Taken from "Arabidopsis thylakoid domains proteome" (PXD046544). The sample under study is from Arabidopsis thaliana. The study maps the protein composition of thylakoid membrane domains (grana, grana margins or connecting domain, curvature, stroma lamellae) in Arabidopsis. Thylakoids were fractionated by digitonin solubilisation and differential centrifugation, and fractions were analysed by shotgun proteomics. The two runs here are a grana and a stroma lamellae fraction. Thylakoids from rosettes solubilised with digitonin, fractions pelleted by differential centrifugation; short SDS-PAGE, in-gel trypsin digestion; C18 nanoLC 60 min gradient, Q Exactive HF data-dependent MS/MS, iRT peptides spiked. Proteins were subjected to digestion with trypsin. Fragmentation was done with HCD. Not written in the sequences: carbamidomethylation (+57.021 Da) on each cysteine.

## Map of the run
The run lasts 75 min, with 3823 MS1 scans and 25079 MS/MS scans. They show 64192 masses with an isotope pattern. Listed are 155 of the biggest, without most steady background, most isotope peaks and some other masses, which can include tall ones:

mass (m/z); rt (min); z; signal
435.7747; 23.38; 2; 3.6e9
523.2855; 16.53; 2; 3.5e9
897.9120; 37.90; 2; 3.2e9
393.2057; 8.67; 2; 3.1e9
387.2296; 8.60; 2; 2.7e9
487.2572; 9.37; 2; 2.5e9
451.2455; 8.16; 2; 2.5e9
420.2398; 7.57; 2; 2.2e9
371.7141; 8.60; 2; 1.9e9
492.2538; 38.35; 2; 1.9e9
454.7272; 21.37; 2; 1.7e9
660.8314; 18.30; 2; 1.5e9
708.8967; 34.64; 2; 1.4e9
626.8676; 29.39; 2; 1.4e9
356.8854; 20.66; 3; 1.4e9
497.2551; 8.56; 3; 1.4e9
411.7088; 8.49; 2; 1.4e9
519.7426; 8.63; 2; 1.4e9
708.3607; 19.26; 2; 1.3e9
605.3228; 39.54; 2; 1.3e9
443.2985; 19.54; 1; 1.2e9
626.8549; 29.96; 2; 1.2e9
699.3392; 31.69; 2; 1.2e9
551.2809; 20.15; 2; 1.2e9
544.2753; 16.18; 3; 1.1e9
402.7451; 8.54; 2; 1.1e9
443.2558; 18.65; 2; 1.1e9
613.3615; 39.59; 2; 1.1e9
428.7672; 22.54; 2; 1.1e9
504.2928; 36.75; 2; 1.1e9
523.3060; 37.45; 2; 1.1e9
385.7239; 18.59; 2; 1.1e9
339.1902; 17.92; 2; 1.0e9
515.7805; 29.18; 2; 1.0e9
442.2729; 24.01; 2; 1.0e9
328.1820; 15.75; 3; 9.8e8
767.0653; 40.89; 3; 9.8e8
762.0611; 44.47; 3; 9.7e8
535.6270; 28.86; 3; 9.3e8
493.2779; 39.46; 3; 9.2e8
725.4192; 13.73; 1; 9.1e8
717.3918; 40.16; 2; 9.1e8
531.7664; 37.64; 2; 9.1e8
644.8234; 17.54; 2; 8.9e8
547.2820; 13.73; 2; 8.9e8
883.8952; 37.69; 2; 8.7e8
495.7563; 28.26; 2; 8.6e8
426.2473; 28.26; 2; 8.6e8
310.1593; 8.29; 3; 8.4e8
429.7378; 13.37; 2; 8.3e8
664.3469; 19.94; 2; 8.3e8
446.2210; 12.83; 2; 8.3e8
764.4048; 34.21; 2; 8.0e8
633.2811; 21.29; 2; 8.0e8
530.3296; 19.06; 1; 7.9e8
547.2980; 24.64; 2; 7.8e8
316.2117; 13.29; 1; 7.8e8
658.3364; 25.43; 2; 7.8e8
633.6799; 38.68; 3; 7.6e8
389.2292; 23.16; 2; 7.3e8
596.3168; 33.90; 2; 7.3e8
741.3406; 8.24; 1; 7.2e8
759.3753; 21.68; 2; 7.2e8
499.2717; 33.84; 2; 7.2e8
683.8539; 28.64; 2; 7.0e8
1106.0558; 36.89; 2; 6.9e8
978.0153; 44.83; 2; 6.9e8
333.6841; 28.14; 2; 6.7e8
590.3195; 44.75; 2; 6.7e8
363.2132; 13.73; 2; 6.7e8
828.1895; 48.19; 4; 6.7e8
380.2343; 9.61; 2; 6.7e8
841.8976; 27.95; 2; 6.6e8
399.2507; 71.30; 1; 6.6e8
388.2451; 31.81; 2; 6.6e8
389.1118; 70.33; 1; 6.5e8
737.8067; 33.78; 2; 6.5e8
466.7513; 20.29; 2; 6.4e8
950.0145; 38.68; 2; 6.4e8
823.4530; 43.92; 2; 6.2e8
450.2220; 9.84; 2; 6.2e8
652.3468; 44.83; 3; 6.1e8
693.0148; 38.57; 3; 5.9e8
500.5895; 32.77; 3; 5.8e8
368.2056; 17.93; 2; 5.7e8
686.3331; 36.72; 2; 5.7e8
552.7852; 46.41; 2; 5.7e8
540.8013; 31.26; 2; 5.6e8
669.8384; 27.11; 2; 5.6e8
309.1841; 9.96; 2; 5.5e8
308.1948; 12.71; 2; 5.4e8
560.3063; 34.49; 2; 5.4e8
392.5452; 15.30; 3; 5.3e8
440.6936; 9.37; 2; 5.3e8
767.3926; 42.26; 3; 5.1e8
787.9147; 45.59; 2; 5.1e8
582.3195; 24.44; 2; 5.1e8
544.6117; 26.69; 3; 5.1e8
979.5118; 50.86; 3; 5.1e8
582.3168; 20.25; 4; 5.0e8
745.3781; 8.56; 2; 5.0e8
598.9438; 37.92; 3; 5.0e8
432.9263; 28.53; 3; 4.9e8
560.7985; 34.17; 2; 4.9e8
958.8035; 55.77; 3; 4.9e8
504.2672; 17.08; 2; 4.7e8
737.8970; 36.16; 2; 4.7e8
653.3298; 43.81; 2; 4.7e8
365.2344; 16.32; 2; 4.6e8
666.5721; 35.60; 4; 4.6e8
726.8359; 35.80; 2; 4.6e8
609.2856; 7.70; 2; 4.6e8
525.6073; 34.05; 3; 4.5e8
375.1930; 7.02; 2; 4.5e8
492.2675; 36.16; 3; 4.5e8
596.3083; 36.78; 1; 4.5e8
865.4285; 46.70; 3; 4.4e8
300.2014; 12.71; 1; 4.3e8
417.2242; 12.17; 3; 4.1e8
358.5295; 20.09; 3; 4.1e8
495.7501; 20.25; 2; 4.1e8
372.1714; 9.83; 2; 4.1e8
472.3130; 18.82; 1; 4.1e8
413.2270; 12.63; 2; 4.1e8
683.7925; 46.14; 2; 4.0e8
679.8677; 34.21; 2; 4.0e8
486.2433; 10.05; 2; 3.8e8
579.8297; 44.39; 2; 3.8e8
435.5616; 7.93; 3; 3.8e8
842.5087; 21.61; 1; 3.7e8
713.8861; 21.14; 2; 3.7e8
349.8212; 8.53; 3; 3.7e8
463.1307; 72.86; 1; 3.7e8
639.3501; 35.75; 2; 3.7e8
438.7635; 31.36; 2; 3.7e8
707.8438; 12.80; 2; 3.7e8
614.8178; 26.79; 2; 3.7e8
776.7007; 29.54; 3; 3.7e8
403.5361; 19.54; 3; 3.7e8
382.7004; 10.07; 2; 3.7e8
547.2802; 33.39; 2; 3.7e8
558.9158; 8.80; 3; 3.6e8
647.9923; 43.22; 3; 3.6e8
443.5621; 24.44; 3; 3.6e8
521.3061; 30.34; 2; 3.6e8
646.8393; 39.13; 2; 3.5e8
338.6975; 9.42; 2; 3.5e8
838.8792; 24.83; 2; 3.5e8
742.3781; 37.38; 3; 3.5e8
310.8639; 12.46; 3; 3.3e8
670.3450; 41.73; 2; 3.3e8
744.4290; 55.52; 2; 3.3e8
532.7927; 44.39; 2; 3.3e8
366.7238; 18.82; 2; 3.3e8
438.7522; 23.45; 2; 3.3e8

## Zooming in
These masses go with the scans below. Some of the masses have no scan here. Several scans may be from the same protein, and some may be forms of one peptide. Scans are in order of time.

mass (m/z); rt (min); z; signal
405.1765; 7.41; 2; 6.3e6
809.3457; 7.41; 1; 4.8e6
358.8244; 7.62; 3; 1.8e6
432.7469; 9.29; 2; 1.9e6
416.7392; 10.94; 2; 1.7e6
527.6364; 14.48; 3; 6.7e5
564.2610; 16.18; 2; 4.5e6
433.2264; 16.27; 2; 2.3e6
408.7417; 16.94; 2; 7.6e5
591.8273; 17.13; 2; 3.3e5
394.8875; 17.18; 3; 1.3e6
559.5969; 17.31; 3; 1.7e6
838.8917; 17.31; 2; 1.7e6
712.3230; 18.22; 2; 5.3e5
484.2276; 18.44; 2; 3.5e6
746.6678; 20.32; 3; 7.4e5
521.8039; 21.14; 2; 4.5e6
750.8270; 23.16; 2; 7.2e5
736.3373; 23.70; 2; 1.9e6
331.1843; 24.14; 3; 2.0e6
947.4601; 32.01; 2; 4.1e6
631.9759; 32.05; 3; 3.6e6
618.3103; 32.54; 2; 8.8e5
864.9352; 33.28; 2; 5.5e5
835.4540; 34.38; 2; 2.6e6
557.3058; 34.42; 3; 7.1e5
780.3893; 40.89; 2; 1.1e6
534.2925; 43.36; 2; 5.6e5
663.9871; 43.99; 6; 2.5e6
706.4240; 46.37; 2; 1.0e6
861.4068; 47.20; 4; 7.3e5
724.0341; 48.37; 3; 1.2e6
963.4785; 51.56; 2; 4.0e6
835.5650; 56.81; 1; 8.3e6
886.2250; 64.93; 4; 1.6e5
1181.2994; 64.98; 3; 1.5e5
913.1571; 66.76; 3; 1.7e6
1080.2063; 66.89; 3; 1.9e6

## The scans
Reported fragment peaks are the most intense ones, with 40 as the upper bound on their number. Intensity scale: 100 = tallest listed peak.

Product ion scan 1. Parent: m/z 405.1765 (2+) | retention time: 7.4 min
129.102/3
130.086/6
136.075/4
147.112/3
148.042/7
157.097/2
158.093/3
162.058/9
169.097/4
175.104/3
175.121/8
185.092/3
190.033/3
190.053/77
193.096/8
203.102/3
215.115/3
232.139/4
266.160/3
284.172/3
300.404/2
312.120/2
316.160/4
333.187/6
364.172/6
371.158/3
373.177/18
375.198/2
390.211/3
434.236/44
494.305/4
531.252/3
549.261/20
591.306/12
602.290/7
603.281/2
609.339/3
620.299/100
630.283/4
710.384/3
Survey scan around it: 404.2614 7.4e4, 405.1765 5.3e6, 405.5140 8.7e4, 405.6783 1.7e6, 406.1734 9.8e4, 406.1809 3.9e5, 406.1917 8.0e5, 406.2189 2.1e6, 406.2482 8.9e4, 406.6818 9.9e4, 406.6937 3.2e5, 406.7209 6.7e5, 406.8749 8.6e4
Annotated peaks: y1 +R (175.12), y2 +G (232.14), y3 +T (333.19), y4 +T (434.24), y5 +D (549.26), y6 +A (620.30), b1 +(+42.01)-M(+15.99) (190.05), y1-NH3 (158.09), y2-NH3 (215.12), y3-NH3 (316.16), y5-H2O (531.25), y6-H2O (602.29), b3-CH4SO (312.12), a1 (162.06), precursor-CH4SO++ (373.18), int TT-H2O (185.09), int TT (203.10)
Top candidate: (+42.01)-M(+15.99)ADTTGR (0.99)
Source protein: Photosystem II reaction center protein J (psbJ, P56781)

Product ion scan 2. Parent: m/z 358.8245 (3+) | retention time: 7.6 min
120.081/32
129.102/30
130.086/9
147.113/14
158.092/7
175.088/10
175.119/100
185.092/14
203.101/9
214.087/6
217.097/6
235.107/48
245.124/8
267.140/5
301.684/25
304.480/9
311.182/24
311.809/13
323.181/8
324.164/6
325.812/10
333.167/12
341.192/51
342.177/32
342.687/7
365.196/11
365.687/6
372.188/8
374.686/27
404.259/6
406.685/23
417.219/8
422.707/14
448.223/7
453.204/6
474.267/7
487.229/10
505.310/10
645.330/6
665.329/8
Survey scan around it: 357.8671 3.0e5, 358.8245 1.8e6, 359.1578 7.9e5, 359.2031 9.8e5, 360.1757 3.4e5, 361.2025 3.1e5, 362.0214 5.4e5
Annotated peaks: y1 +K (147.11), y5 (665.33), y5++ (333.17), y6++ +M(+15.99) (406.69), y1-H2O (129.10), y1-NH3 (130.09), y4-NH3++ (267.14), y5-H2O++ (324.16), y6-CH4SO++ (374.69), a2 (235.11), imm F (120.08)
Top candidate: DFM(+15.99)DQM(+15.99)KK (0.90)
Source protein: Protein CONSERVED ONLY IN THE GREEN LINEAGE 160, chloroplastic (CGL160, O82279)

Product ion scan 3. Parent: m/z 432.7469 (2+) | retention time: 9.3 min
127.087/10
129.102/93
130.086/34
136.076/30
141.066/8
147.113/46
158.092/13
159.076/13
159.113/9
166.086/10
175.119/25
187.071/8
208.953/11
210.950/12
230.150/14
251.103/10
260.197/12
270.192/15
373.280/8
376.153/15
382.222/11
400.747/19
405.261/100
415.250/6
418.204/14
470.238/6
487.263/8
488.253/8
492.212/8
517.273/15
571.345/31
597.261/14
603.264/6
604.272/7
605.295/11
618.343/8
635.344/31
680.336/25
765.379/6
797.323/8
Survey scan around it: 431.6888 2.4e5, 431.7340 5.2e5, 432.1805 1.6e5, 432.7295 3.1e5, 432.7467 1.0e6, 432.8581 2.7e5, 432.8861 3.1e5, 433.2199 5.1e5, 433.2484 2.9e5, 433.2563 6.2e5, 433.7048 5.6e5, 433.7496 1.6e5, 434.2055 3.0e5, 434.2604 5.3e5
Annotated peaks: y1 +K (147.11), y2 +I (260.20), y3 +L (373.28), y5 +M(+15.99)D (635.34), y6++ +K (382.22), b2 +TK (230.15), b4 +M(+15.99)D (492.21), b5 +L (605.30), y1-H2O (129.10), y1-NH3 (130.09), y5-CH4SO (571.35), precursor-CH4SO++ (400.75), int M(+15.99)DL (376.15)
Top candidate: TKM(+15.99)DLIK (0.99)
Source protein: NAD(P)H-quinone oxidoreductase subunit U, chloroplastic (ndhU, Q84VQ4)

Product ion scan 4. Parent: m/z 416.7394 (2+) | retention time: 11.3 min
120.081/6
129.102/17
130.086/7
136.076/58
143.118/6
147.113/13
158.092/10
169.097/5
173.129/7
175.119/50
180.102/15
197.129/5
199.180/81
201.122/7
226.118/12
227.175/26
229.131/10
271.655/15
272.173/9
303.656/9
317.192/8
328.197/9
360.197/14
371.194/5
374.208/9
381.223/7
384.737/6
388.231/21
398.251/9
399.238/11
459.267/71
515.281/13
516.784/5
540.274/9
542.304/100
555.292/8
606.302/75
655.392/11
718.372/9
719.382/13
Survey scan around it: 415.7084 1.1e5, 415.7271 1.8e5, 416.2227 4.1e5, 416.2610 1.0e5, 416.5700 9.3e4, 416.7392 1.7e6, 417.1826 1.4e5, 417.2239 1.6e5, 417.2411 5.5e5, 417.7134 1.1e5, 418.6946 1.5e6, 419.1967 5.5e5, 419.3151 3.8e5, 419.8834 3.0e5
Annotated peaks: y1 +R (175.12), y3 +AA (317.19), y4 +A (388.23), y5 +A (459.27), y6 +M(+15.99) (606.30), y6++ (303.66), y7 +I (719.38), y7++ (360.20), b2 +II (227.18), b3 +M(+15.99) (374.21), y1-NH3 (158.09), y2-NH3 (229.13), y6-CH4SO (542.30), y6-CH4SO++ (271.66), y7-CH4SO (655.39), y7-CH4SO++ (328.20), a2 (199.18), precursor-CH4SO++ (384.74)
Top candidate: IIM(+15.99)AAAAR (0.99)
Source protein: Aldehyde dehydrogenase family 3 member I1, chloroplastic (ALDH3I1, Q8W033)

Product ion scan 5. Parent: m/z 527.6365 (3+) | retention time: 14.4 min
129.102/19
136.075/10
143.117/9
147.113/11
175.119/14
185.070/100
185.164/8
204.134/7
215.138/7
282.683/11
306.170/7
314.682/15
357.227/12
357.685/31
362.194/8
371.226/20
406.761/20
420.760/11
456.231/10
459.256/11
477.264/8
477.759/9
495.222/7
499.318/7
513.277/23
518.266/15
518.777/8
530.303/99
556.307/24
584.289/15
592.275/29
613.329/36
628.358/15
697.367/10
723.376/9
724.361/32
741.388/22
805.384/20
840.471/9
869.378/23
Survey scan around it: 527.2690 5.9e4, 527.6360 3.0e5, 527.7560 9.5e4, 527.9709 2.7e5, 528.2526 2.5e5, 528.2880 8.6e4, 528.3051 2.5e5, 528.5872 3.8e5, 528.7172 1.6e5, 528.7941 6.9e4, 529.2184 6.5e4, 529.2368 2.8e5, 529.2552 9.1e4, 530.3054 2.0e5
Annotated peaks: y1 +K (147.11), y2 +G (204.13), y5 +PGT (459.26), y6 +P (556.31), y7 +G (613.33), y8 +Q (741.39), b5 (628.36), b5++ (314.68), b6++ +I (371.23), b7++ +V (420.76), y1-H2O (129.10), y8-H2O (723.38), y8-NH3 (724.36), y8-H2O++ (362.19), b5-NH3++ (306.17)
Top candidate: KRPVM(+15.99)IVQGPPGTGK (0.99)
Source protein: Helicase ATP-binding domain-containing protein (C24_LOCUS23628, A0A5S9YAS0)

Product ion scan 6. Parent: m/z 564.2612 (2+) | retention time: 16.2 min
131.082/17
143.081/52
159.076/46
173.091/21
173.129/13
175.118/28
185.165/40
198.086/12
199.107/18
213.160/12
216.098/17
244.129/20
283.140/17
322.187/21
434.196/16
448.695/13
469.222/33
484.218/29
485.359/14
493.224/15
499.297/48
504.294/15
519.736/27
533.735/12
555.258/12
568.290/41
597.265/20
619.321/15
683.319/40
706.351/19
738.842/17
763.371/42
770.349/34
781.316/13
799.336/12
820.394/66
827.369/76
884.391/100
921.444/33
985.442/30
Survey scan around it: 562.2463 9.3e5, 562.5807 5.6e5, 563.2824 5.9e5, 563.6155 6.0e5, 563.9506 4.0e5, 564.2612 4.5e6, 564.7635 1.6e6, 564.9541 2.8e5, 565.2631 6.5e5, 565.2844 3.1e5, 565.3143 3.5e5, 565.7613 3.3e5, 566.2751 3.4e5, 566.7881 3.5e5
Annotated peaks: y1 +R (175.12), y2 +F (322.19), y3 +M(+15.99) (469.22), y4 +V (568.29), y5 +D (683.32), y6 +S (770.35), y7 +G (827.37), y8 +G (884.39), y9 +T (985.44), y9++ (493.22), b2 +AA (143.08), b3 +T (244.13), y4-CH4SO (504.29), y5-CH4SO (619.32), y6-CH4SO (706.35), y7-CH4SO (763.37), y8-CH4SO (820.39), y9-CH4SO (921.44), y9-H2O++ (484.22), y10-H2O++ (519.74), b4-H2O (283.14), precursor-H2O++ (555.26), int TG-CO (131.08), int TG (159.08), int AT (173.09), int TGG-H2O (198.09), int TGG (216.10)
Top candidate: AATGGSDVM(+15.99)FR (0.99)
Source protein: Protein CONSERVED ONLY IN THE GREEN LINEAGE 160, chloroplastic (CGL160, O82279)

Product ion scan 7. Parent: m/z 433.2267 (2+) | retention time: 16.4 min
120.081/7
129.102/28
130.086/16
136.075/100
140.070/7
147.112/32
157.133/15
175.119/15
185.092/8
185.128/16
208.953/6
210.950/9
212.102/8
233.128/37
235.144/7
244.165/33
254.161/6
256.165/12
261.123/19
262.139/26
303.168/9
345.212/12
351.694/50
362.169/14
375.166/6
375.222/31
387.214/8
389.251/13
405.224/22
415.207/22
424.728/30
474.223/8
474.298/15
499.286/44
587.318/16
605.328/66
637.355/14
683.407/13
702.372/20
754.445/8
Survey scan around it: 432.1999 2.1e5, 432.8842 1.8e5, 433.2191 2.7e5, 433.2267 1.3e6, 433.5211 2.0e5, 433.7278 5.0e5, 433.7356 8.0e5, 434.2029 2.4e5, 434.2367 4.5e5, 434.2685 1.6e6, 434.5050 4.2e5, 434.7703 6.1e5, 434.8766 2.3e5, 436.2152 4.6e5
Annotated peaks: y1 +K (147.11), y2 +P (244.17), y3 +T (345.21), y5 +PY (605.33), y5++ (303.17), y6++ +P (351.69), b2 +YP (261.12), y1-H2O (129.10), y1-NH3 (130.09), y5-H2O (587.32), a2 (233.13), int PYT (362.17), imm Y (136.08)
Top candidate: YPPYTPK (0.95)
Source protein: Aldehyde dehydrogenase family 3 member I1, chloroplastic (ALDH3I1, Q8W033)

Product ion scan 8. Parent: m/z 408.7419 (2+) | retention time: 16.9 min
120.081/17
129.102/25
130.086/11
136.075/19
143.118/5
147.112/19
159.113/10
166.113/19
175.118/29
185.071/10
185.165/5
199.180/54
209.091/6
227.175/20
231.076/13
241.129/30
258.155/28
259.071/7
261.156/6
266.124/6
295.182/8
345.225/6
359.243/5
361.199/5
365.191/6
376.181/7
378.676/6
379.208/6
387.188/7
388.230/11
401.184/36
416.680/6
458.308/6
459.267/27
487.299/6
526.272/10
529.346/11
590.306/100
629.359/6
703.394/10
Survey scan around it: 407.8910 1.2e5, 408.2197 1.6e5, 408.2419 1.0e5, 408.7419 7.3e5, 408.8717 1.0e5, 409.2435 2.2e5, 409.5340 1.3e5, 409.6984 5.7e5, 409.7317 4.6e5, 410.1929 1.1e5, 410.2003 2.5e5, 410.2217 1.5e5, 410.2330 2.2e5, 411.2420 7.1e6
Relative to scan 4, the neutral mass is about 16.00 Da lighter. Shared peaks include scan 4's b2, y1, y4 and y5. Shifted by that mass: that scan's y6 to 590.31, y7 to 703.39.
Annotated peaks: y1 +R (175.12), y4 +AAA (388.23), y5 +A (459.27), y6 +M (590.31), y7 +I (703.39), b2 +II (227.18), a2 (199.18)
Top candidate: IIMAAAAR (0.98)
Source protein: Aldehyde dehydrogenase family 3 member I1, chloroplastic (ALDH3I1, Q8W033)

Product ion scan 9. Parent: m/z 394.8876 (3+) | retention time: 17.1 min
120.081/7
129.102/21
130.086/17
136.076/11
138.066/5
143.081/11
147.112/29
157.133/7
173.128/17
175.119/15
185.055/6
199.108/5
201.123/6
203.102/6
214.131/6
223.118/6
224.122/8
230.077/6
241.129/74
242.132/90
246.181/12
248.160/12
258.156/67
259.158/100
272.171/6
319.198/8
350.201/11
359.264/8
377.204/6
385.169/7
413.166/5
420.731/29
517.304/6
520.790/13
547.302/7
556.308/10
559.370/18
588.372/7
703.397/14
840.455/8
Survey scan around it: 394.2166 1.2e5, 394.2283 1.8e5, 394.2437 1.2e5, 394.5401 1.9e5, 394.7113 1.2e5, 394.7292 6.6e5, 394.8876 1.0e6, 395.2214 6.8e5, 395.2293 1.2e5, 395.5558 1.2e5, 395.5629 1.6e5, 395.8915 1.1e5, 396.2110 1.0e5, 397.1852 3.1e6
Annotated peaks: y1 +K (147.11), y2 +T (248.16), y3 +A (319.20), y6 +GVL (588.37), y7 +D (703.40), y8 +H (840.46), y8++ (420.73), y10++ +SL (520.79), y11++ +A (556.31), b2 +AA (143.08), y1-H2O (129.10), y1-NH3 (130.09), y11-H2O++ (547.30)
Top candidate: AASLHDGVLATK (0.99)
Source protein: Helicase ATP-binding domain-containing protein (C24_LOCUS23628, A0A5S9YAS0)

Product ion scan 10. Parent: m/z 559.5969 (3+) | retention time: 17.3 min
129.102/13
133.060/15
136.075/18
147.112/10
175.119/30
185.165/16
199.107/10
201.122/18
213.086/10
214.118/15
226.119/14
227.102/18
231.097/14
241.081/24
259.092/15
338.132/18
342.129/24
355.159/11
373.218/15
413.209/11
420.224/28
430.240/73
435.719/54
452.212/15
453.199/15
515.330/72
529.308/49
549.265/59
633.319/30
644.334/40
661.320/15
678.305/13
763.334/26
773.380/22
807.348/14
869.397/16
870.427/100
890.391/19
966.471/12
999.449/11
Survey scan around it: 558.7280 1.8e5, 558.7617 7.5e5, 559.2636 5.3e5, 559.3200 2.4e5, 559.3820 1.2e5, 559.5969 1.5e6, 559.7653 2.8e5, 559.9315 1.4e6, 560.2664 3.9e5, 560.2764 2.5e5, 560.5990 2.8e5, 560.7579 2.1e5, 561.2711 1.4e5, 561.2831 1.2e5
Annotated peaks: y1 +R (175.12), y3 +PT (373.22), y4 +G (430.24), y5 +V (529.31), y6 +D (644.33), y7 +E (773.38), y8 +P (870.43), y8++ (435.72), y12++ (661.32), b2 +EE (259.09), b4 +PP (453.20), b6 +PQ (678.31), b7 +E (807.35), y4-NH3 (413.21), b2-H2O (241.08), b3-H2O (338.13), a2 (231.10), int PT (199.11), int PQ (226.12), int EP (227.10), int PED (342.13), int PQE (355.16), int PPPQ (420.22), int PPQE (452.21), int PPPQE (549.27)
Top candidate: EEPPPQEPEDVGPTR (0.99)
Source protein: NAD(P)H-quinone oxidoreductase subunit U, chloroplastic (ndhU, Q84VQ4)

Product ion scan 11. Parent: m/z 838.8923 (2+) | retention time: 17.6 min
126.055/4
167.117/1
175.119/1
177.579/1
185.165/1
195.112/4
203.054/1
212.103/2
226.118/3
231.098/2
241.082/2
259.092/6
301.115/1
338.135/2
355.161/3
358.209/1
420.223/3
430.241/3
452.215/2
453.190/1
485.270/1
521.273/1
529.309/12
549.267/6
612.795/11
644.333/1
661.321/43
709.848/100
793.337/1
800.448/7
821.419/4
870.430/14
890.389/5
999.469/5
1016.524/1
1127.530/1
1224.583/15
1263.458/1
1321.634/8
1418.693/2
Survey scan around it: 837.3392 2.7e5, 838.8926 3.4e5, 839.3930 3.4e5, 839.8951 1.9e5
Same neutral mass as scan 10, in a different charge state and at about the same time. Shared peaks include that scan's b2, y1, y4, y5, y6, y8 and y12++.
Annotated peaks: y1 +R (175.12), y4 +GPT (430.24), y5 +V (529.31), y6 +D (644.33), y8 +PE (870.43), y9 +E (999.47), y10 +Q (1127.53), y11 +P (1224.58), y11++ (612.80), y12 +P (1321.63), y12++ (661.32), y13 +P (1418.69), y13++ (709.85), b2 +EE (259.09), b2-H2O (241.08), b3-H2O (338.14), a2 (231.10), int PP-CO (167.12), int PP (195.11), int PQ (226.12), int PQE (355.16), int PPPQ (420.22), int PPQE (452.22), int PPPQE (549.27)
Top candidate: EEPPPQEPEDVGPTR (0.99)
Source protein: NAD(P)H-quinone oxidoreductase subunit U, chloroplastic (ndhU, Q84VQ4)

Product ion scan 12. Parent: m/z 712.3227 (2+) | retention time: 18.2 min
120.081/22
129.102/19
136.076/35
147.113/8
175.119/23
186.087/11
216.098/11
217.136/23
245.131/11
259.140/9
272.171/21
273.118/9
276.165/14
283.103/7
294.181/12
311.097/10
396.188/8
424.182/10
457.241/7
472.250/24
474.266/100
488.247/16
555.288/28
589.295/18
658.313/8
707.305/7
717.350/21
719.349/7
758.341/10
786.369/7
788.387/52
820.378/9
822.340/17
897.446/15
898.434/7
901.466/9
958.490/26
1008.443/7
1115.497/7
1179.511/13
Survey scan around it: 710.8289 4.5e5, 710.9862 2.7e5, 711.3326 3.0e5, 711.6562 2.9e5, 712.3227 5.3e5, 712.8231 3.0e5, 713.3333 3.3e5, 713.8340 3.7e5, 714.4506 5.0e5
Annotated peaks: y1 +R (175.12), y7 (707.31), y8 +D (822.34), y10 +SV (1008.44), y12 +GN (1179.51), b2 +ML (245.13), y8-CH4SO (758.34), a2 (217.14)
Top candidate: MLGNSVDAM(+15.99)ADGAR (0.90)
Source protein: Protein CONSERVED ONLY IN THE GREEN LINEAGE 160, chloroplastic (CGL160, O82279)

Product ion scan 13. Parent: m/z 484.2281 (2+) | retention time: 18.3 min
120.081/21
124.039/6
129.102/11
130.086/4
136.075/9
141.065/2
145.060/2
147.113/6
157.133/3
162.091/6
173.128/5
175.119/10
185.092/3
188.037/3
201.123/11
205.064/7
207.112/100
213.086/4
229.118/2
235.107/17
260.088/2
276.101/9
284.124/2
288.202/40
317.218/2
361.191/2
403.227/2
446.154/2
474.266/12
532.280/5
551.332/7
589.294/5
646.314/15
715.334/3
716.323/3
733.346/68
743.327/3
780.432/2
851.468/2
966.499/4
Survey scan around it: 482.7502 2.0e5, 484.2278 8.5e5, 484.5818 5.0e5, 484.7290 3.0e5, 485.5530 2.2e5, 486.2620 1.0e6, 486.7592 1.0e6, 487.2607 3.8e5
Annotated peaks: y1 +R (175.12), y2 +L (288.20), y3 +D (403.23), y4 +A (474.27), y5 +D (589.29), y6 +G (646.31), y7 +S (733.35), b2 +SF (235.11), y7-H2O (715.33), y7-NH3 (716.32), a2 (207.11), int SG (145.06), int DL-CO (201.12), int DL (229.12), int SGD (260.09), imm F (120.08)
Top candidate: SFSGDADLR (0.99)
Source protein: Aldehyde dehydrogenase family 3 member I1, chloroplastic (ALDH3I1, Q8W033)

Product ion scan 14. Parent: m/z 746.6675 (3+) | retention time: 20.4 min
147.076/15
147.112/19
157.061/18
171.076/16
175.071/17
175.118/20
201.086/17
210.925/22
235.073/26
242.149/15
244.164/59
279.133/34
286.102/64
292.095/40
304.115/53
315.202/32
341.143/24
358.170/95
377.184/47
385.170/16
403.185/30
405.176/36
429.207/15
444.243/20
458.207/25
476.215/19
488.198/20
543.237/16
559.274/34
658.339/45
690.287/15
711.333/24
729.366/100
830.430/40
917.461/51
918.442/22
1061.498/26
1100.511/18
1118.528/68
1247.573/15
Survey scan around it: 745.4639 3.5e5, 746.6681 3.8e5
Annotated peaks: y1 +K (147.11), y2 +P (244.16), y3 +A (315.20), y4 +E (444.24), y5 +D (559.27), y6 +V (658.34), y7 +A (729.37), y8 +T (830.43), y9 +S (917.46), y11 +GS (1061.50), y12 +G (1118.53), y13 +E (1247.57), b2 +SS (175.07), b3 +E (304.12), b4 +V (403.19), b7 +SAE (690.29), y12-H2O (1100.51), b2-H2O (157.06), b3-H2O (286.10), b4-H2O (385.17), b6-H2O (543.24), a2 (147.08), int AE (201.09)
Top candidate: SSEVSAEAETEGGSSTAVDEAPK (0.99)
Source protein: NAD(P)H-quinone oxidoreductase subunit U, chloroplastic (ndhU, Q84VQ4)

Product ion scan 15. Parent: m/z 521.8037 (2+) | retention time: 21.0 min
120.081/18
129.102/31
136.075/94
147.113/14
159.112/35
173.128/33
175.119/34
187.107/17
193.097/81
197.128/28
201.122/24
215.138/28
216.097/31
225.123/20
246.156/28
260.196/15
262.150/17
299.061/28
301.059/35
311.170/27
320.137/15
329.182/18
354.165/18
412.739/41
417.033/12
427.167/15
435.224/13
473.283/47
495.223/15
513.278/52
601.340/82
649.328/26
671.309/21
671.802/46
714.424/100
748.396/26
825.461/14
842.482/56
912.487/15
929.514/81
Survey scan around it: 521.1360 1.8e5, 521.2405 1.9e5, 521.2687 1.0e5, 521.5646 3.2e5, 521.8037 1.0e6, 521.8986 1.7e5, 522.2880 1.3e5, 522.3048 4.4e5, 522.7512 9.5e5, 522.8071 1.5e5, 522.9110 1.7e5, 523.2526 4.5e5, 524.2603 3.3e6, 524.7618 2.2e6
Annotated peaks: y1 +R (175.12), y2 +A (246.16), y4 +NI (473.28), y5 +Q (601.34), y6 +L (714.42), y7 +Q (842.48), y8 +S (929.51), b2 +IS (201.12), b3 +Q (329.18), y7-NH3 (825.46), y8-NH3 (912.49), b3-H2O (311.17), a2 (173.13), int SQ (216.10)
Top candidate: ISQLQNIAR (0.99)
Source protein: Aldehyde dehydrogenase family 3 member I1, chloroplastic (ALDH3I1, Q8W033)

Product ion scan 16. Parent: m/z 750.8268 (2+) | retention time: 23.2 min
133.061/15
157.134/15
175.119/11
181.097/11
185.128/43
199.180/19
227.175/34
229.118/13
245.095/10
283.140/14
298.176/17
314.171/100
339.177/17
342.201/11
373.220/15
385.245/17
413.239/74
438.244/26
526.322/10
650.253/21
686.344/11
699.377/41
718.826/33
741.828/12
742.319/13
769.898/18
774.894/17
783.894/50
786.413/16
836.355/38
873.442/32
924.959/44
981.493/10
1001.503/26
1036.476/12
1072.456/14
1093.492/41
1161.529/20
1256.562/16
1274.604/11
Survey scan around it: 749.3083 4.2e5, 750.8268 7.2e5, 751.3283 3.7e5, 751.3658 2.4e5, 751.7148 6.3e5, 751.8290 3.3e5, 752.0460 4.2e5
Annotated peaks: y1 +R (175.12), y5 (650.25), y7 +SV (836.36), y9 +SL (1036.48), y10 +G (1093.49), y11 +Y (1256.56), b2 +M(+15.99)P (245.10), b2-CH4SO (181.10), precursor-CH4SO++ (718.83), precursor-NH3++ (742.32)
Top candidate: M(+15.99)PYGSLSVGCEER (0.99)
Source protein: Helicase ATP-binding domain-containing protein (C24_LOCUS23628, A0A5S9YAS0)

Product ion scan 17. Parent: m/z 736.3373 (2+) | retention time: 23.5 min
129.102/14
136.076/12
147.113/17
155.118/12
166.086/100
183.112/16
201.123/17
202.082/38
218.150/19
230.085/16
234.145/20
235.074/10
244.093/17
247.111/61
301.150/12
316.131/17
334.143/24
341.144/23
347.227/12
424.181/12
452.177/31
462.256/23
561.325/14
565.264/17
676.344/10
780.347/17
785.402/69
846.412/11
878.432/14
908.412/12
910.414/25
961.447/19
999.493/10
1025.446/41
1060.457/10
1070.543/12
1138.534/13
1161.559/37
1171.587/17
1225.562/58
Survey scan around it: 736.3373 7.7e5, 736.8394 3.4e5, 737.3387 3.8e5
Annotated peaks: y1 +K (147.11), y2 +S (234.15), y3 +L (347.23), y4 +D (462.26), y5 +V (561.33), y6 +D (676.34), y8 +SM(+15.99) (910.41), y9 +D (1025.45), y10 +L (1138.53), y11 +S (1225.56), b2 +VM(+15.99) (247.11), b3 +S (334.14), y1-H2O (129.10), y9-CH4SO (961.45), y11-CH4SO (1161.56), b2-CH4SO (183.11), b3-H2O (316.13)
Top candidate: VM(+15.99)SLDSM(+15.99)DVDLSK (0.99)
Source protein: Protein CONSERVED ONLY IN THE GREEN LINEAGE 160, chloroplastic (CGL160, O82279)

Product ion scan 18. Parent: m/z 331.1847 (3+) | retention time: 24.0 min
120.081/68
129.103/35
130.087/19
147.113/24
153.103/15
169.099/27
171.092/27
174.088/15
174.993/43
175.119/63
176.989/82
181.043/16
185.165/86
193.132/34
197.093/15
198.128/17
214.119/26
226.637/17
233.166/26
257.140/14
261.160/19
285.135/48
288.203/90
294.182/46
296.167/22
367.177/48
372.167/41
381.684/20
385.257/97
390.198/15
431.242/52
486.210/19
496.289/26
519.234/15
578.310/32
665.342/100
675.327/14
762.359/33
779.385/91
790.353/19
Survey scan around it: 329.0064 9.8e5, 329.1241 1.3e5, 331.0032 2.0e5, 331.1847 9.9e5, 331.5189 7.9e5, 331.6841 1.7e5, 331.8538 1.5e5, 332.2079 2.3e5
Annotated peaks: y1 +K (147.11), y2 +F (294.18), y3 +H (431.24), y4 +F (578.31), y5 +S (665.34), y6 +N (779.39), y6++ (390.20), y1-H2O (129.10), y1-NH3 (130.09), y6-NH3 (762.36), y6-NH3++ (381.68), a2 (185.17), int SFH (372.17), int NSFH (486.21), int SFHF (519.23), imm F (120.08)
Top candidate: IVNSFHFK (0.99)
Source protein: Aldehyde dehydrogenase family 3 member I1, chloroplastic (ALDH3I1, Q8W033)

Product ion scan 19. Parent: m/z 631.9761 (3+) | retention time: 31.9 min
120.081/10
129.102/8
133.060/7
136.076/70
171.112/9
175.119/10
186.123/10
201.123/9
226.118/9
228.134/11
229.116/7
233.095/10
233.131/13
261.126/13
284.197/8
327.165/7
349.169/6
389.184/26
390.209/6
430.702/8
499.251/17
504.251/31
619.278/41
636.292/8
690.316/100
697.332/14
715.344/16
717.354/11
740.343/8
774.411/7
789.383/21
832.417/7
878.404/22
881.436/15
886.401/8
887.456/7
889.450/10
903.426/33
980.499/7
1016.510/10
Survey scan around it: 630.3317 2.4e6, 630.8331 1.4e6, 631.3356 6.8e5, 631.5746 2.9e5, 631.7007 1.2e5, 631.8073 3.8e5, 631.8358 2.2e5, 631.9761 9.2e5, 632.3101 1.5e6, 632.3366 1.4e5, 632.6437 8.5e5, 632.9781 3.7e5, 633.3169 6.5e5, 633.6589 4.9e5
Annotated peaks: y1 +R (175.12), y4 +SGA (390.21), y5 +N (504.25), y6 +D (619.28), y7 +A (690.32), y8 +V (789.38), y9 +N (903.43), y10 +L (1016.51), b2 +M(+15.99)I (261.13), b3 +Q (389.18), b6 +PQT (715.34), b7 +Y (878.40), y9-NH3 (886.40), b6-H2O (697.33), a2 (233.13), int VA (171.11), int QP (226.12), int LN (228.13), int PQT (327.17), int PQTYLN (717.35), imm Y (136.08)
Top candidate: M(+15.99)IQPQTYLNVADNSGAR (0.99)
Source protein: Large ribosomal subunit protein uL14c (rpl14, P56792)

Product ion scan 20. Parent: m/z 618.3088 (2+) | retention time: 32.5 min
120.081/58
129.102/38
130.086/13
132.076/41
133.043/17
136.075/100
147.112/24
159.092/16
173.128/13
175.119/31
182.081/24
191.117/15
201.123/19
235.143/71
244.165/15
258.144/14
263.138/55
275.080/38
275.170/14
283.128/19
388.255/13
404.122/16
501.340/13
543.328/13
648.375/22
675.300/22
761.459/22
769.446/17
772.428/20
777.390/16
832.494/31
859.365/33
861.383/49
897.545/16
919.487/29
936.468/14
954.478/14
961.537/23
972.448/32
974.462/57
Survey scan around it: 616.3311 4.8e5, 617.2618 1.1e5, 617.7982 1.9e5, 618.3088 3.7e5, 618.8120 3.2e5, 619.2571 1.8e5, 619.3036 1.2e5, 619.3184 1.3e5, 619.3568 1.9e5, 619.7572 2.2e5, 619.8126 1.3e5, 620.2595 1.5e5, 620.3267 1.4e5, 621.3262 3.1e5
Annotated peaks: y1 +K (147.11), y2 +Q (275.17), y3 +L (388.26), y4 +L (501.34), y5 +M(+15.99) (648.38), y6 +L (761.46), y7 +A (832.49), y8 +E (961.54), b2 +NC (275.08), b3 +E (404.12), y1-H2O (129.10), y1-NH3 (130.09), y2-NH3 (258.14), imm C(cam) (133.04)
Top candidate: NCEALM(+15.99)LLQK (0.99)
Source protein: Helicase ATP-binding domain-containing protein (C24_LOCUS23628, A0A5S9YAS0)

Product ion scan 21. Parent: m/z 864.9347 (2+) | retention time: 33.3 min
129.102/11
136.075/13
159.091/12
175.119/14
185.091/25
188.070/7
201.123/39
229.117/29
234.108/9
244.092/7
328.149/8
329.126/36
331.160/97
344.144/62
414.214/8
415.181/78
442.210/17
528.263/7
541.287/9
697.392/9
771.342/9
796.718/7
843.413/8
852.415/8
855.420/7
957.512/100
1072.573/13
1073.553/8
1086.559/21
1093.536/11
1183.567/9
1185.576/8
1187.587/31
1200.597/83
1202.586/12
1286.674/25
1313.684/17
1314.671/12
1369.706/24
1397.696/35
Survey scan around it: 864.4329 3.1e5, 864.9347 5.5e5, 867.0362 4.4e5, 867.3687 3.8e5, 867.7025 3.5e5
Annotated peaks: y1 +R (175.12), y10 (1072.57), y11 +D (1187.59), y12 +V (1286.67), b3 +CPA (329.13), b4 +L (442.21), b5 +V (541.29), a4 (414.21), precursor-H2O++ (855.42)
Top candidate: CPALVDSDVNLQVAAR isolated at M+1 (0.65)
Source protein: Aldehyde dehydrogenase family 3 member I1, chloroplastic (ALDH3I1, Q8W033), if the peptide is right

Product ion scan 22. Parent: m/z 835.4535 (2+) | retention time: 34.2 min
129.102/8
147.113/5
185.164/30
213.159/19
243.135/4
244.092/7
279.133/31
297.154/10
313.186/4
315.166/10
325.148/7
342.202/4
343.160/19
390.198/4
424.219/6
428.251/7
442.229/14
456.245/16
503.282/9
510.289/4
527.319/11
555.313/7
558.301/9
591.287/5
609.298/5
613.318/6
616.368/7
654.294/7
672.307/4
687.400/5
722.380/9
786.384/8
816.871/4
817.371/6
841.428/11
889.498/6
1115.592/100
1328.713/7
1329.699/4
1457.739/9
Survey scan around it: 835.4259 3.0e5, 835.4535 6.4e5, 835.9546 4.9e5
Annotated peaks: y1 +K (147.11), y3 +DQ (390.20), y4 +L (503.28), y5 +L (616.37), y6 +A (687.40), y8 +TT (889.50), y10 +PE (1115.59), y10++ (558.30), y13 +GGV (1328.71), y14 +E (1457.74), b2 +VI (213.16), b3 +E (342.20), b5 +GG (456.25), b6 +V (555.31), y1-H2O (129.10), a2 (185.16), a5 (428.25), a6 (527.32), int IE (243.14), int DQ (244.09), int EGGV (343.16), int PETTAL (613.32)
Top candidate: VIEGGVPETTALLDQK (0.99)
Source protein: Aldehyde dehydrogenase family 3 member I1, chloroplastic (ALDH3I1, Q8W033)

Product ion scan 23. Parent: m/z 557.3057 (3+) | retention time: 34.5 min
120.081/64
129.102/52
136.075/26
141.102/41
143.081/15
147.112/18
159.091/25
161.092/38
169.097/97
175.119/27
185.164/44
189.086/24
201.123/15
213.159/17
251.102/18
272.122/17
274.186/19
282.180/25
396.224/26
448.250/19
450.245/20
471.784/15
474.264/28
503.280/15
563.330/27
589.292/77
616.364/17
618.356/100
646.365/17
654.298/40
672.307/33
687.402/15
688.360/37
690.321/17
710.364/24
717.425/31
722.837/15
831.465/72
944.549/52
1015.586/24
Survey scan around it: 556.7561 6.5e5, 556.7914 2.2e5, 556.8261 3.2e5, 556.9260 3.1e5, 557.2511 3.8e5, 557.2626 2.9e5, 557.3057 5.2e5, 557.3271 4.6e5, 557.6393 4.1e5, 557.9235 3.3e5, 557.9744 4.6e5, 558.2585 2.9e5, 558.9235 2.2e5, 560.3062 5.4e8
The same neutral mass as scan 22, in a different charge state and at about the same time. Recurring here: scan 22's b2, y1, y4, y5 and y6.
Annotated peaks: y1 +K (147.11), y4 +LDQ (503.28), y5 +L (616.36), y6 +A (687.40), b2 +VI (213.16), y1-H2O (129.10), a2 (185.16)
Top candidate: VIEGGVPETTALLDQK (0.90)
Source protein: Aldehyde dehydrogenase family 3 member I1, chloroplastic (ALDH3I1, Q8W033)

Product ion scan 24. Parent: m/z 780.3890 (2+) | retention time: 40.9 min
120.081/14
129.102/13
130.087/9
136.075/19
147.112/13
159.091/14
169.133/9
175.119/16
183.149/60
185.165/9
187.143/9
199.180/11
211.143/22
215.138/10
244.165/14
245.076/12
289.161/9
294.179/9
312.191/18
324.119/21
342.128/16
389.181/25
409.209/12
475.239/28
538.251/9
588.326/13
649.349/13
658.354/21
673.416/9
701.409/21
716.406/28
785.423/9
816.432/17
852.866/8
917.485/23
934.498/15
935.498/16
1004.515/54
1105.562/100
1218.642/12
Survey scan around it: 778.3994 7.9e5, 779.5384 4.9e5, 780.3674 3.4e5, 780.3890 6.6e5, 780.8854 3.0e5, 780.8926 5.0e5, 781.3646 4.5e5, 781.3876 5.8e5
Annotated peaks: y1 +R (175.12), y2 +N (289.16), y3 +W (475.24), y4 +I (588.33), y5 +L (701.41), y6 +D (816.43), y7 +T (917.49), y8 +S (1004.52), y9 +T (1105.56), y10 +I (1218.64), y11++ +P (658.35), b2 +ED (245.08), b3 +P (342.13), y11-H2O++ (649.35), b3-H2O (324.12), b5-H2O (538.25), int PI-CO (183.15), int IT-CO (187.14), int PI (211.14), int IT (215.14), int PIT-H2O (294.18), int PIT (312.19), imm W (159.09)
Top candidate: EDPITSTDLIWNR (0.99)
Source protein: Protein CONSERVED ONLY IN THE GREEN LINEAGE 160, chloroplastic (CGL160, O82279)

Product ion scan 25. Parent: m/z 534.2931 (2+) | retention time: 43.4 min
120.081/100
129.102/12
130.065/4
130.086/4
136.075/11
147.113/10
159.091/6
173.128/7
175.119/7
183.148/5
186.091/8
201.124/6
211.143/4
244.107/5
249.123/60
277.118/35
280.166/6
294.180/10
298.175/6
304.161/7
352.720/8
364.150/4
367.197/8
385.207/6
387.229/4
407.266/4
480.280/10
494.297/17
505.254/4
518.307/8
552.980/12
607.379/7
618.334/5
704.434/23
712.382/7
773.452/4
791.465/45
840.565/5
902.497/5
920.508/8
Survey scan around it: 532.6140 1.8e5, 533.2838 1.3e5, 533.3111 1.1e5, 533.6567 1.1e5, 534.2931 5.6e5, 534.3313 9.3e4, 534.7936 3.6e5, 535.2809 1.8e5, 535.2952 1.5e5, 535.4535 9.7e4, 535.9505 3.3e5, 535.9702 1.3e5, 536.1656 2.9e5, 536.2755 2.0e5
Annotated peaks: y1 +K (147.11), y2 +F (294.18), y3 +I (407.27), y4 +S (494.30), y5 +I (607.38), y6 +P (704.43), y6++ (352.72), y7 +S (791.47), y8 +E (920.51), b2 +FE (277.12), b3 +S (364.15), y1-H2O (129.10), y1-NH3 (130.09), y7-H2O (773.45), y7-H2O++ (387.23), y8-H2O (902.50), a2 (249.12), int IS-CO (173.13), int PI-CO (183.15), int IS (201.12), int PI (211.14), int SPI-H2O (280.17), int SPI (298.18), int SPIS (385.21), imm F (120.08)
Top candidate: FESPISIFK (0.99)
Source protein: Peroxisomal membrane 22 kDa (Mpv17/PMP22) family protein (At1g52870, A0A654EHY4)

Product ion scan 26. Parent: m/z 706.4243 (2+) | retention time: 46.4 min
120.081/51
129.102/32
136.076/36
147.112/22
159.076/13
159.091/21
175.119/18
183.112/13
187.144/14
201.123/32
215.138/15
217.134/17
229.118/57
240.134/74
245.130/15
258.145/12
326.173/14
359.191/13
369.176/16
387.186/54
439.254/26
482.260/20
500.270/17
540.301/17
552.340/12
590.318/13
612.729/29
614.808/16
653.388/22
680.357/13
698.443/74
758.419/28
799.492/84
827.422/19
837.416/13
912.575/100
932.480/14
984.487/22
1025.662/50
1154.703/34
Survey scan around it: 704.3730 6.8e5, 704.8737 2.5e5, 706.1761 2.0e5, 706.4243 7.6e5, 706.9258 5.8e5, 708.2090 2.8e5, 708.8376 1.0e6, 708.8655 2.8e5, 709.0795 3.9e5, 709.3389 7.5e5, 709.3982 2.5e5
Annotated peaks: y1 +K (147.11), y6 (698.44), y7 +T (799.49), y8 +I (912.58), y9 +I (1025.66), y10 +E (1154.70), b2 +GT (159.08), b3 +V (258.15), b4 +E (387.19), b5 +I (500.27), y1-H2O (129.10), b3-H2O (240.13), b4-H2O (369.18), b5-H2O (482.26), a4 (359.19), int TV-H2O (183.11), int IT-CO (187.14), int TV (201.12), int IT (215.14), int VE (229.12), int PVE (326.17), int PVEL (439.25), int PVELI (552.34)
Top candidate: GTVEIITPVELIK (0.99)
Source protein: Large ribosomal subunit protein uL10z (RPP0A, O04204) (or a close relative)

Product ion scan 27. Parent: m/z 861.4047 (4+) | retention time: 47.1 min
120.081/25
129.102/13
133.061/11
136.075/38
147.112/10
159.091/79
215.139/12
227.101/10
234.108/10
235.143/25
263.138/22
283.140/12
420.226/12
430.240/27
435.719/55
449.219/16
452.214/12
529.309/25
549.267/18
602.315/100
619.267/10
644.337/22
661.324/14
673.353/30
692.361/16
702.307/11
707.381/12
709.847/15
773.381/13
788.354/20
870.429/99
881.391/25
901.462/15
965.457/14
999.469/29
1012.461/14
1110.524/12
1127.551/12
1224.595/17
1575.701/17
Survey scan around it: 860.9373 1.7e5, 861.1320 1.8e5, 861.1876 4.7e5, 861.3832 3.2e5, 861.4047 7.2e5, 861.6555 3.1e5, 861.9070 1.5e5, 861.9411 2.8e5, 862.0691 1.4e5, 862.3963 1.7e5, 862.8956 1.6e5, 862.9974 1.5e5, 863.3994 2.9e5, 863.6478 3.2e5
Annotated peaks: y4 (430.24), y5 +V (529.31), y6 +D (644.34), y7 +E (773.38), y8 +P (870.43), y8++ (435.72), y9 +E (999.47), y10 +Q (1127.55), y11 +P (1224.60), y12++ +P (661.32), y13++ +P (709.85), b2 +YV (263.14), b3 +W (449.22), b16++ (1012.46), y10-NH3 (1110.52), a2 (235.14), int EP (227.10), int PPPQ (420.23), int PPQE (452.21), int PPPQE (549.27), imm F (120.08), imm Y (136.08), imm W (159.09)
Top candidate: YVWPFEVDIM(+15.99)EPSREEPPPQEPEDVGPTR isolated at M+1 (0.75) / YVWP(+15.99)FEVDIMEPSREEPPPQEPEDVGPTR isolated at M+1 (0.05) / YVWPFEVDIMEP(+15.99)SREEPPPQEPEDVGPTR isolated at M+1 (0.05)
Source protein: NAD(P)H-quinone oxidoreductase subunit U, chloroplastic (ndhU, Q84VQ4)

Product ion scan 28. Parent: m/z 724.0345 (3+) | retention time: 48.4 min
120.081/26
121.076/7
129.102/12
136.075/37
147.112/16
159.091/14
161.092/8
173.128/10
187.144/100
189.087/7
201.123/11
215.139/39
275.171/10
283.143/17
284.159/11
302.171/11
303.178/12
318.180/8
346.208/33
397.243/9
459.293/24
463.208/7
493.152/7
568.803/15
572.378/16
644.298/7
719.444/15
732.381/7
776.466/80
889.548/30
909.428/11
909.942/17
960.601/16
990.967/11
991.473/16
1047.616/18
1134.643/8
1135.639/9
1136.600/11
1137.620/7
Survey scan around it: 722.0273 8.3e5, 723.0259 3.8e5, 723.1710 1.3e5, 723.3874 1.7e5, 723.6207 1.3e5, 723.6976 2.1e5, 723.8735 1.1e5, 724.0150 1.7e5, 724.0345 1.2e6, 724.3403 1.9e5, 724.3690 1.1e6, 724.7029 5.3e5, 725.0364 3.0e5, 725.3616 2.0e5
Annotated peaks: y1 +K (147.11), y2 +Q (275.17), y3 +A (346.21), y4 +L (459.29), y5 +L (572.38), y6 +F (719.44), y7 +G (776.47), y8 +L (889.55), y10 +SA (1047.62), y11 +S (1134.64), b2 +TI (215.14), b3 +S (302.17), y1-H2O (129.10), b3-H2O (284.16), b4-H2O (397.24), a2 (187.14), int IS-CO (173.13), int IS (201.12), int LGF (318.18), int CGM(+15.99)Q (493.15), imm F (120.08), y11 M+1 (1135.64)
Top candidate: TISIECGM(+15.99)QSSALGFLLAQK (0.99)
Source protein: Sodium/pyruvate cotransporter BASS2, chloroplastic (BASS2, Q1EBV7)

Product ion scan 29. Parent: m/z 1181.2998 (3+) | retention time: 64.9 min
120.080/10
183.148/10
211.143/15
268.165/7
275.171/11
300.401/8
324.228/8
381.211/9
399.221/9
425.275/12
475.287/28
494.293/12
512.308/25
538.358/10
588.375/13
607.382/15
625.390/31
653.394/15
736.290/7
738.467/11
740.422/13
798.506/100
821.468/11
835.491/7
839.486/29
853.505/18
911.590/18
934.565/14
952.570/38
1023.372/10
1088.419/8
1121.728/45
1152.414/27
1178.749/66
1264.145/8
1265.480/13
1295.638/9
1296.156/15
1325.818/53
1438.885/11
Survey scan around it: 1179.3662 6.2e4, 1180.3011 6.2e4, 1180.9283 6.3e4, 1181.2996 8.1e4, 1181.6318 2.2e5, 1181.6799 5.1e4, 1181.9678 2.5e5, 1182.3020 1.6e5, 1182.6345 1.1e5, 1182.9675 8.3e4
Annotated peaks: y2 +QK (275.17), y4 +TV (475.29), y5 +I (588.38), y7 +PI (798.51), y8 +L (911.59), y10 +PL (1121.73), y11 +G (1178.75), y12 +F (1325.82), b4 (399.22), b5 +I (512.31), b6 +L (625.39), b7 +L (738.47), b8 +D (853.51), b9 +V (952.57), b4-H2O (381.21), b5-H2O (494.29), b6-H2O (607.38), b8-H2O (835.49), b9-H2O (934.57), int PL-CO (183.15), int PL (211.14), int GPL (268.17), int PLL (324.23), int PTIL (425.28), int PTILL (538.36), imm F (120.08)
Top candidate: ISPTILLDVPEASSM(+15.99)M(+15.99)QEEIFGPLLPIITVQK (0.90)
Source protein: Aldehyde dehydrogenase family 3 member I1, chloroplastic (ALDH3I1, Q8W033)

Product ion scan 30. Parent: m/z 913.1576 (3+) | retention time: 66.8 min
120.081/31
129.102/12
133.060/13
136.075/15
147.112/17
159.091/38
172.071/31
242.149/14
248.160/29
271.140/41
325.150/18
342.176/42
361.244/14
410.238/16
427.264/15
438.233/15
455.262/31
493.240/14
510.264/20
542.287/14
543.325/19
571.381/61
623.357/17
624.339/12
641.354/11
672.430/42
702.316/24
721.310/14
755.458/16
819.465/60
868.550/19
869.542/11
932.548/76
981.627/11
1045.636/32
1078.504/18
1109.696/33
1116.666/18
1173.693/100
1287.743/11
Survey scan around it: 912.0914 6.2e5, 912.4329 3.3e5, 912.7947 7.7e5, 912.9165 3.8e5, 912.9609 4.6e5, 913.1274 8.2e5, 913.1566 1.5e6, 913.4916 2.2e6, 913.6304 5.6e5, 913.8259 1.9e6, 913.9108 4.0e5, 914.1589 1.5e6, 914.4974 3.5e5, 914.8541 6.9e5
Annotated peaks: y1 +K (147.11), y2 +T (248.16), y3 +L (361.24), y5 +PL (571.38), y6 +T (672.43), y7 +M(+15.99) (819.47), y7++ (410.24), y8 +I (932.55), y9 +I (1045.64), y10 +A (1116.67), y11 +G (1173.69), b2 +GN (172.07), b3 +V (271.14), b4 +A (342.18), b5 +L (455.26), b6 +S (542.29), b7 +V (641.35), y1-H2O (129.10), y8-CH4SO (868.55), y9-CH4SO (981.63), y11-CH4SO (1109.70), b4-NH3 (325.15), b5-NH3 (438.23), b7-H2O (623.36), b7-NH3 (624.34), a5 (427.26), int IGA (242.15)
Top candidate: GNVALSVLM(+15.99)TTCSTIGAIIM(+15.99)TPLLTK (0.99)
Source protein: Sodium/pyruvate cotransporter BASS2, chloroplastic (BASS2, Q1EBV7)

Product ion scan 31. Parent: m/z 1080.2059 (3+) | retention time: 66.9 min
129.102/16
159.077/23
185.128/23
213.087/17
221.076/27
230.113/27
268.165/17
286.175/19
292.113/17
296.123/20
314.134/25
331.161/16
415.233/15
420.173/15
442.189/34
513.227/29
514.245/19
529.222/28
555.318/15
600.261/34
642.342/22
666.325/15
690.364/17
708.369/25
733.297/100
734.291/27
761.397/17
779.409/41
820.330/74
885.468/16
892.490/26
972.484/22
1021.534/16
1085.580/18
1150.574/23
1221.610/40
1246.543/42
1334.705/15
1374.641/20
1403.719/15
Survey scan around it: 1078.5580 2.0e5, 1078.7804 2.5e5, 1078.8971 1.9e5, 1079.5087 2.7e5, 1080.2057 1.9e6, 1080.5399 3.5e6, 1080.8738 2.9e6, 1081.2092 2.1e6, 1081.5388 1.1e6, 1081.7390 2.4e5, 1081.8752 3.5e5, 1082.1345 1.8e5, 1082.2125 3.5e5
Annotated peaks: y2 +SD (221.08), y3 +A (292.11), y4 +Q (420.17), y7 +PDT (733.30), y8 +S (820.33), y12 (1246.54), y13 +K (1374.64), b2 +IA (185.13), b3 +T (286.18), b6 +FFQ (708.37), b7 +A (779.41), b8 +I (892.49), b9 +E (1021.53), b10 +E (1150.57), b11 +A (1221.61), b12 +I (1334.71), b3-H2O (268.17), b4-H2O (415.23), b6-H2O (690.36), b7-H2O (761.40), b13-H2O (1403.72), int AS (159.08), int PD (213.09), int TQ (230.11), int PES-H2O (296.12), int PES (314.13), int TTQ (331.16), int PDTQ (442.19), int PDTQA (513.23), int PESIS (514.25), int PDTQAS (600.26)
Top candidate: IATFFQAIEEAISITTQKPESISPDTQASD (0.99)
Source protein: Protein CONSERVED ONLY IN THE GREEN LINEAGE 160, chloroplastic (CGL160, O82279)

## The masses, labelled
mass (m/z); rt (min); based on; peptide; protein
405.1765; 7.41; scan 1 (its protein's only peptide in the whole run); (+42.01)-M(+15.99)ADTTGR; psbJ (rests on one peptide)
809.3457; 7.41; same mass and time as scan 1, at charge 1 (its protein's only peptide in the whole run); (+42.01)-M(+15.99)ADTTGR; psbJ (rests on one peptide)
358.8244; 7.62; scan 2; DFM(+15.99)DQM(+15.99)KK; CGL160
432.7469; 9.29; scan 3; TKM(+15.99)DLIK; ndhU
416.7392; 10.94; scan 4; IIM(+15.99)AAAAR; ALDH3I1
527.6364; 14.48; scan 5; KRPVM(+15.99)IVQGPPGTGK; Helicase ATP-binding domain-containing protein (A0A5S9YAS0)
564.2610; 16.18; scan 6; AATGGSDVM(+15.99)FR; CGL160
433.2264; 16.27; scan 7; YPPYTPK; ALDH3I1
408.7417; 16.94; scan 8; IIMAAAAR; ALDH3I1
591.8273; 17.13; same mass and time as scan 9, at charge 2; AASLHDGVLATK; Helicase ATP-binding domain-containing protein (A0A5S9YAS0)
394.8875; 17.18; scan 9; AASLHDGVLATK; Helicase ATP-binding domain-containing protein (A0A5S9YAS0)
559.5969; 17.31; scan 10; EEPPPQEPEDVGPTR; ndhU
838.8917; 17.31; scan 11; EEPPPQEPEDVGPTR; ndhU
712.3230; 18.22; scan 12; MLGNSVDAM(+15.99)ADGAR; CGL160
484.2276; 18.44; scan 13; SFSGDADLR; ALDH3I1
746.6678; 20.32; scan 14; SSEVSAEAETEGGSSTAVDEAPK; ndhU
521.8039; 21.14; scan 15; ISQLQNIAR; ALDH3I1
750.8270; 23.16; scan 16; M(+15.99)PYGSLSVGCEER; Helicase ATP-binding domain-containing protein (A0A5S9YAS0)
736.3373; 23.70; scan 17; VM(+15.99)SLDSM(+15.99)DVDLSK; CGL160
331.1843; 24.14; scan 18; IVNSFHFK; ALDH3I1
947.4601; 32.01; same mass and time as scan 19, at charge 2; M(+15.99)IQPQTYLNVADNSGAR; rpl14
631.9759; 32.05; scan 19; M(+15.99)IQPQTYLNVADNSGAR; rpl14
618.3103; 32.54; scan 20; NCEALM(+15.99)LLQK; Helicase ATP-binding domain-containing protein (A0A5S9YAS0)
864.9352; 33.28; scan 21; CPALVDSDVNLQVAAR isolated at M+1 (uncertain); ALDH3I1, if the peptide is right
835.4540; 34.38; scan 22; VIEGGVPETTALLDQK; ALDH3I1
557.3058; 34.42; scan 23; VIEGGVPETTALLDQK; ALDH3I1
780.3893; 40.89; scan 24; EDPITSTDLIWNR; CGL160
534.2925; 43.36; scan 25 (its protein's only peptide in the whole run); FESPISIFK; Peroxisomal membrane 22 kDa (Mpv17/PMP22) family protein (A0A654EHY4) (rests on one peptide)
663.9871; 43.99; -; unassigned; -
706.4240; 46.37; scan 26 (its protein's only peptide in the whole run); GTVEIITPVELIK; RPP0A (or a close relative) (rests on one peptide)
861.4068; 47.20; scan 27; YVWPFEVDIM(+15.99)EPSREEPPPQEPEDVGPTR isolated at M+1 (site uncertain); ndhU
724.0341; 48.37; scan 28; TISIECGM(+15.99)QSSALGFLLAQK; BASS2
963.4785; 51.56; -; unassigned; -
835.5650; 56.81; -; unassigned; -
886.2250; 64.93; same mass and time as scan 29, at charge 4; ISPTILLDVPEASSM(+15.99)M(+15.99)QEEIFGPLLPIITVQK; ALDH3I1
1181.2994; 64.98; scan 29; ISPTILLDVPEASSM(+15.99)M(+15.99)QEEIFGPLLPIITVQK; ALDH3I1
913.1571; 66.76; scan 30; GNVALSVLM(+15.99)TTCSTIGAIIM(+15.99)TPLLTK; BASS2
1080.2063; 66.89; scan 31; IATFFQAIEEAISITTQKPESISPDTQASD; CGL160

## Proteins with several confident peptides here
- Scans 2, 6, 12, 17, 24 and 31: 6 peptides of Protein CONSERVED ONLY IN THE GREEN LINEAGE 160, chloroplastic (CGL160, O82279). These scans cover residues 67-87, 115-127, 179-189, 256-269 and 321-350 of its 350 residues.
- Scans 3, 10, 11, 14 and 27: 4 peptides of NAD(P)H-quinone oxidoreductase subunit U, chloroplastic (ndhU, Q84VQ4). These scans cover residues 49-71, 134-140 and 168-196 of its 218 residues.
- Scans 4, 7, 8, 13, 15, 18, 22, 23 and 29: 7 peptides of Aldehyde dehydrogenase family 3 member I1, chloroplastic (ALDH3I1, Q8W033). These scans cover residues 98-106, 236-251, 266-273, 357-364, 392-423 and 508-523 of its 550 residues. Scan 21 may belong here too.
- Scans 5, 9, 16 and 20: 4 peptides of Helicase ATP-binding domain-containing protein (C24_LOCUS23628, A0A5S9YAS0). These scans cover residues 430-439, 502-516, 719-730 and 788-800 of its 961 residues.
- Scans 28 and 30: 2 peptides of Sodium/pyruvate cotransporter BASS2, chloroplastic (BASS2, Q1EBV7). These scans cover residues 214-239 and 346-365 of its 409 residues.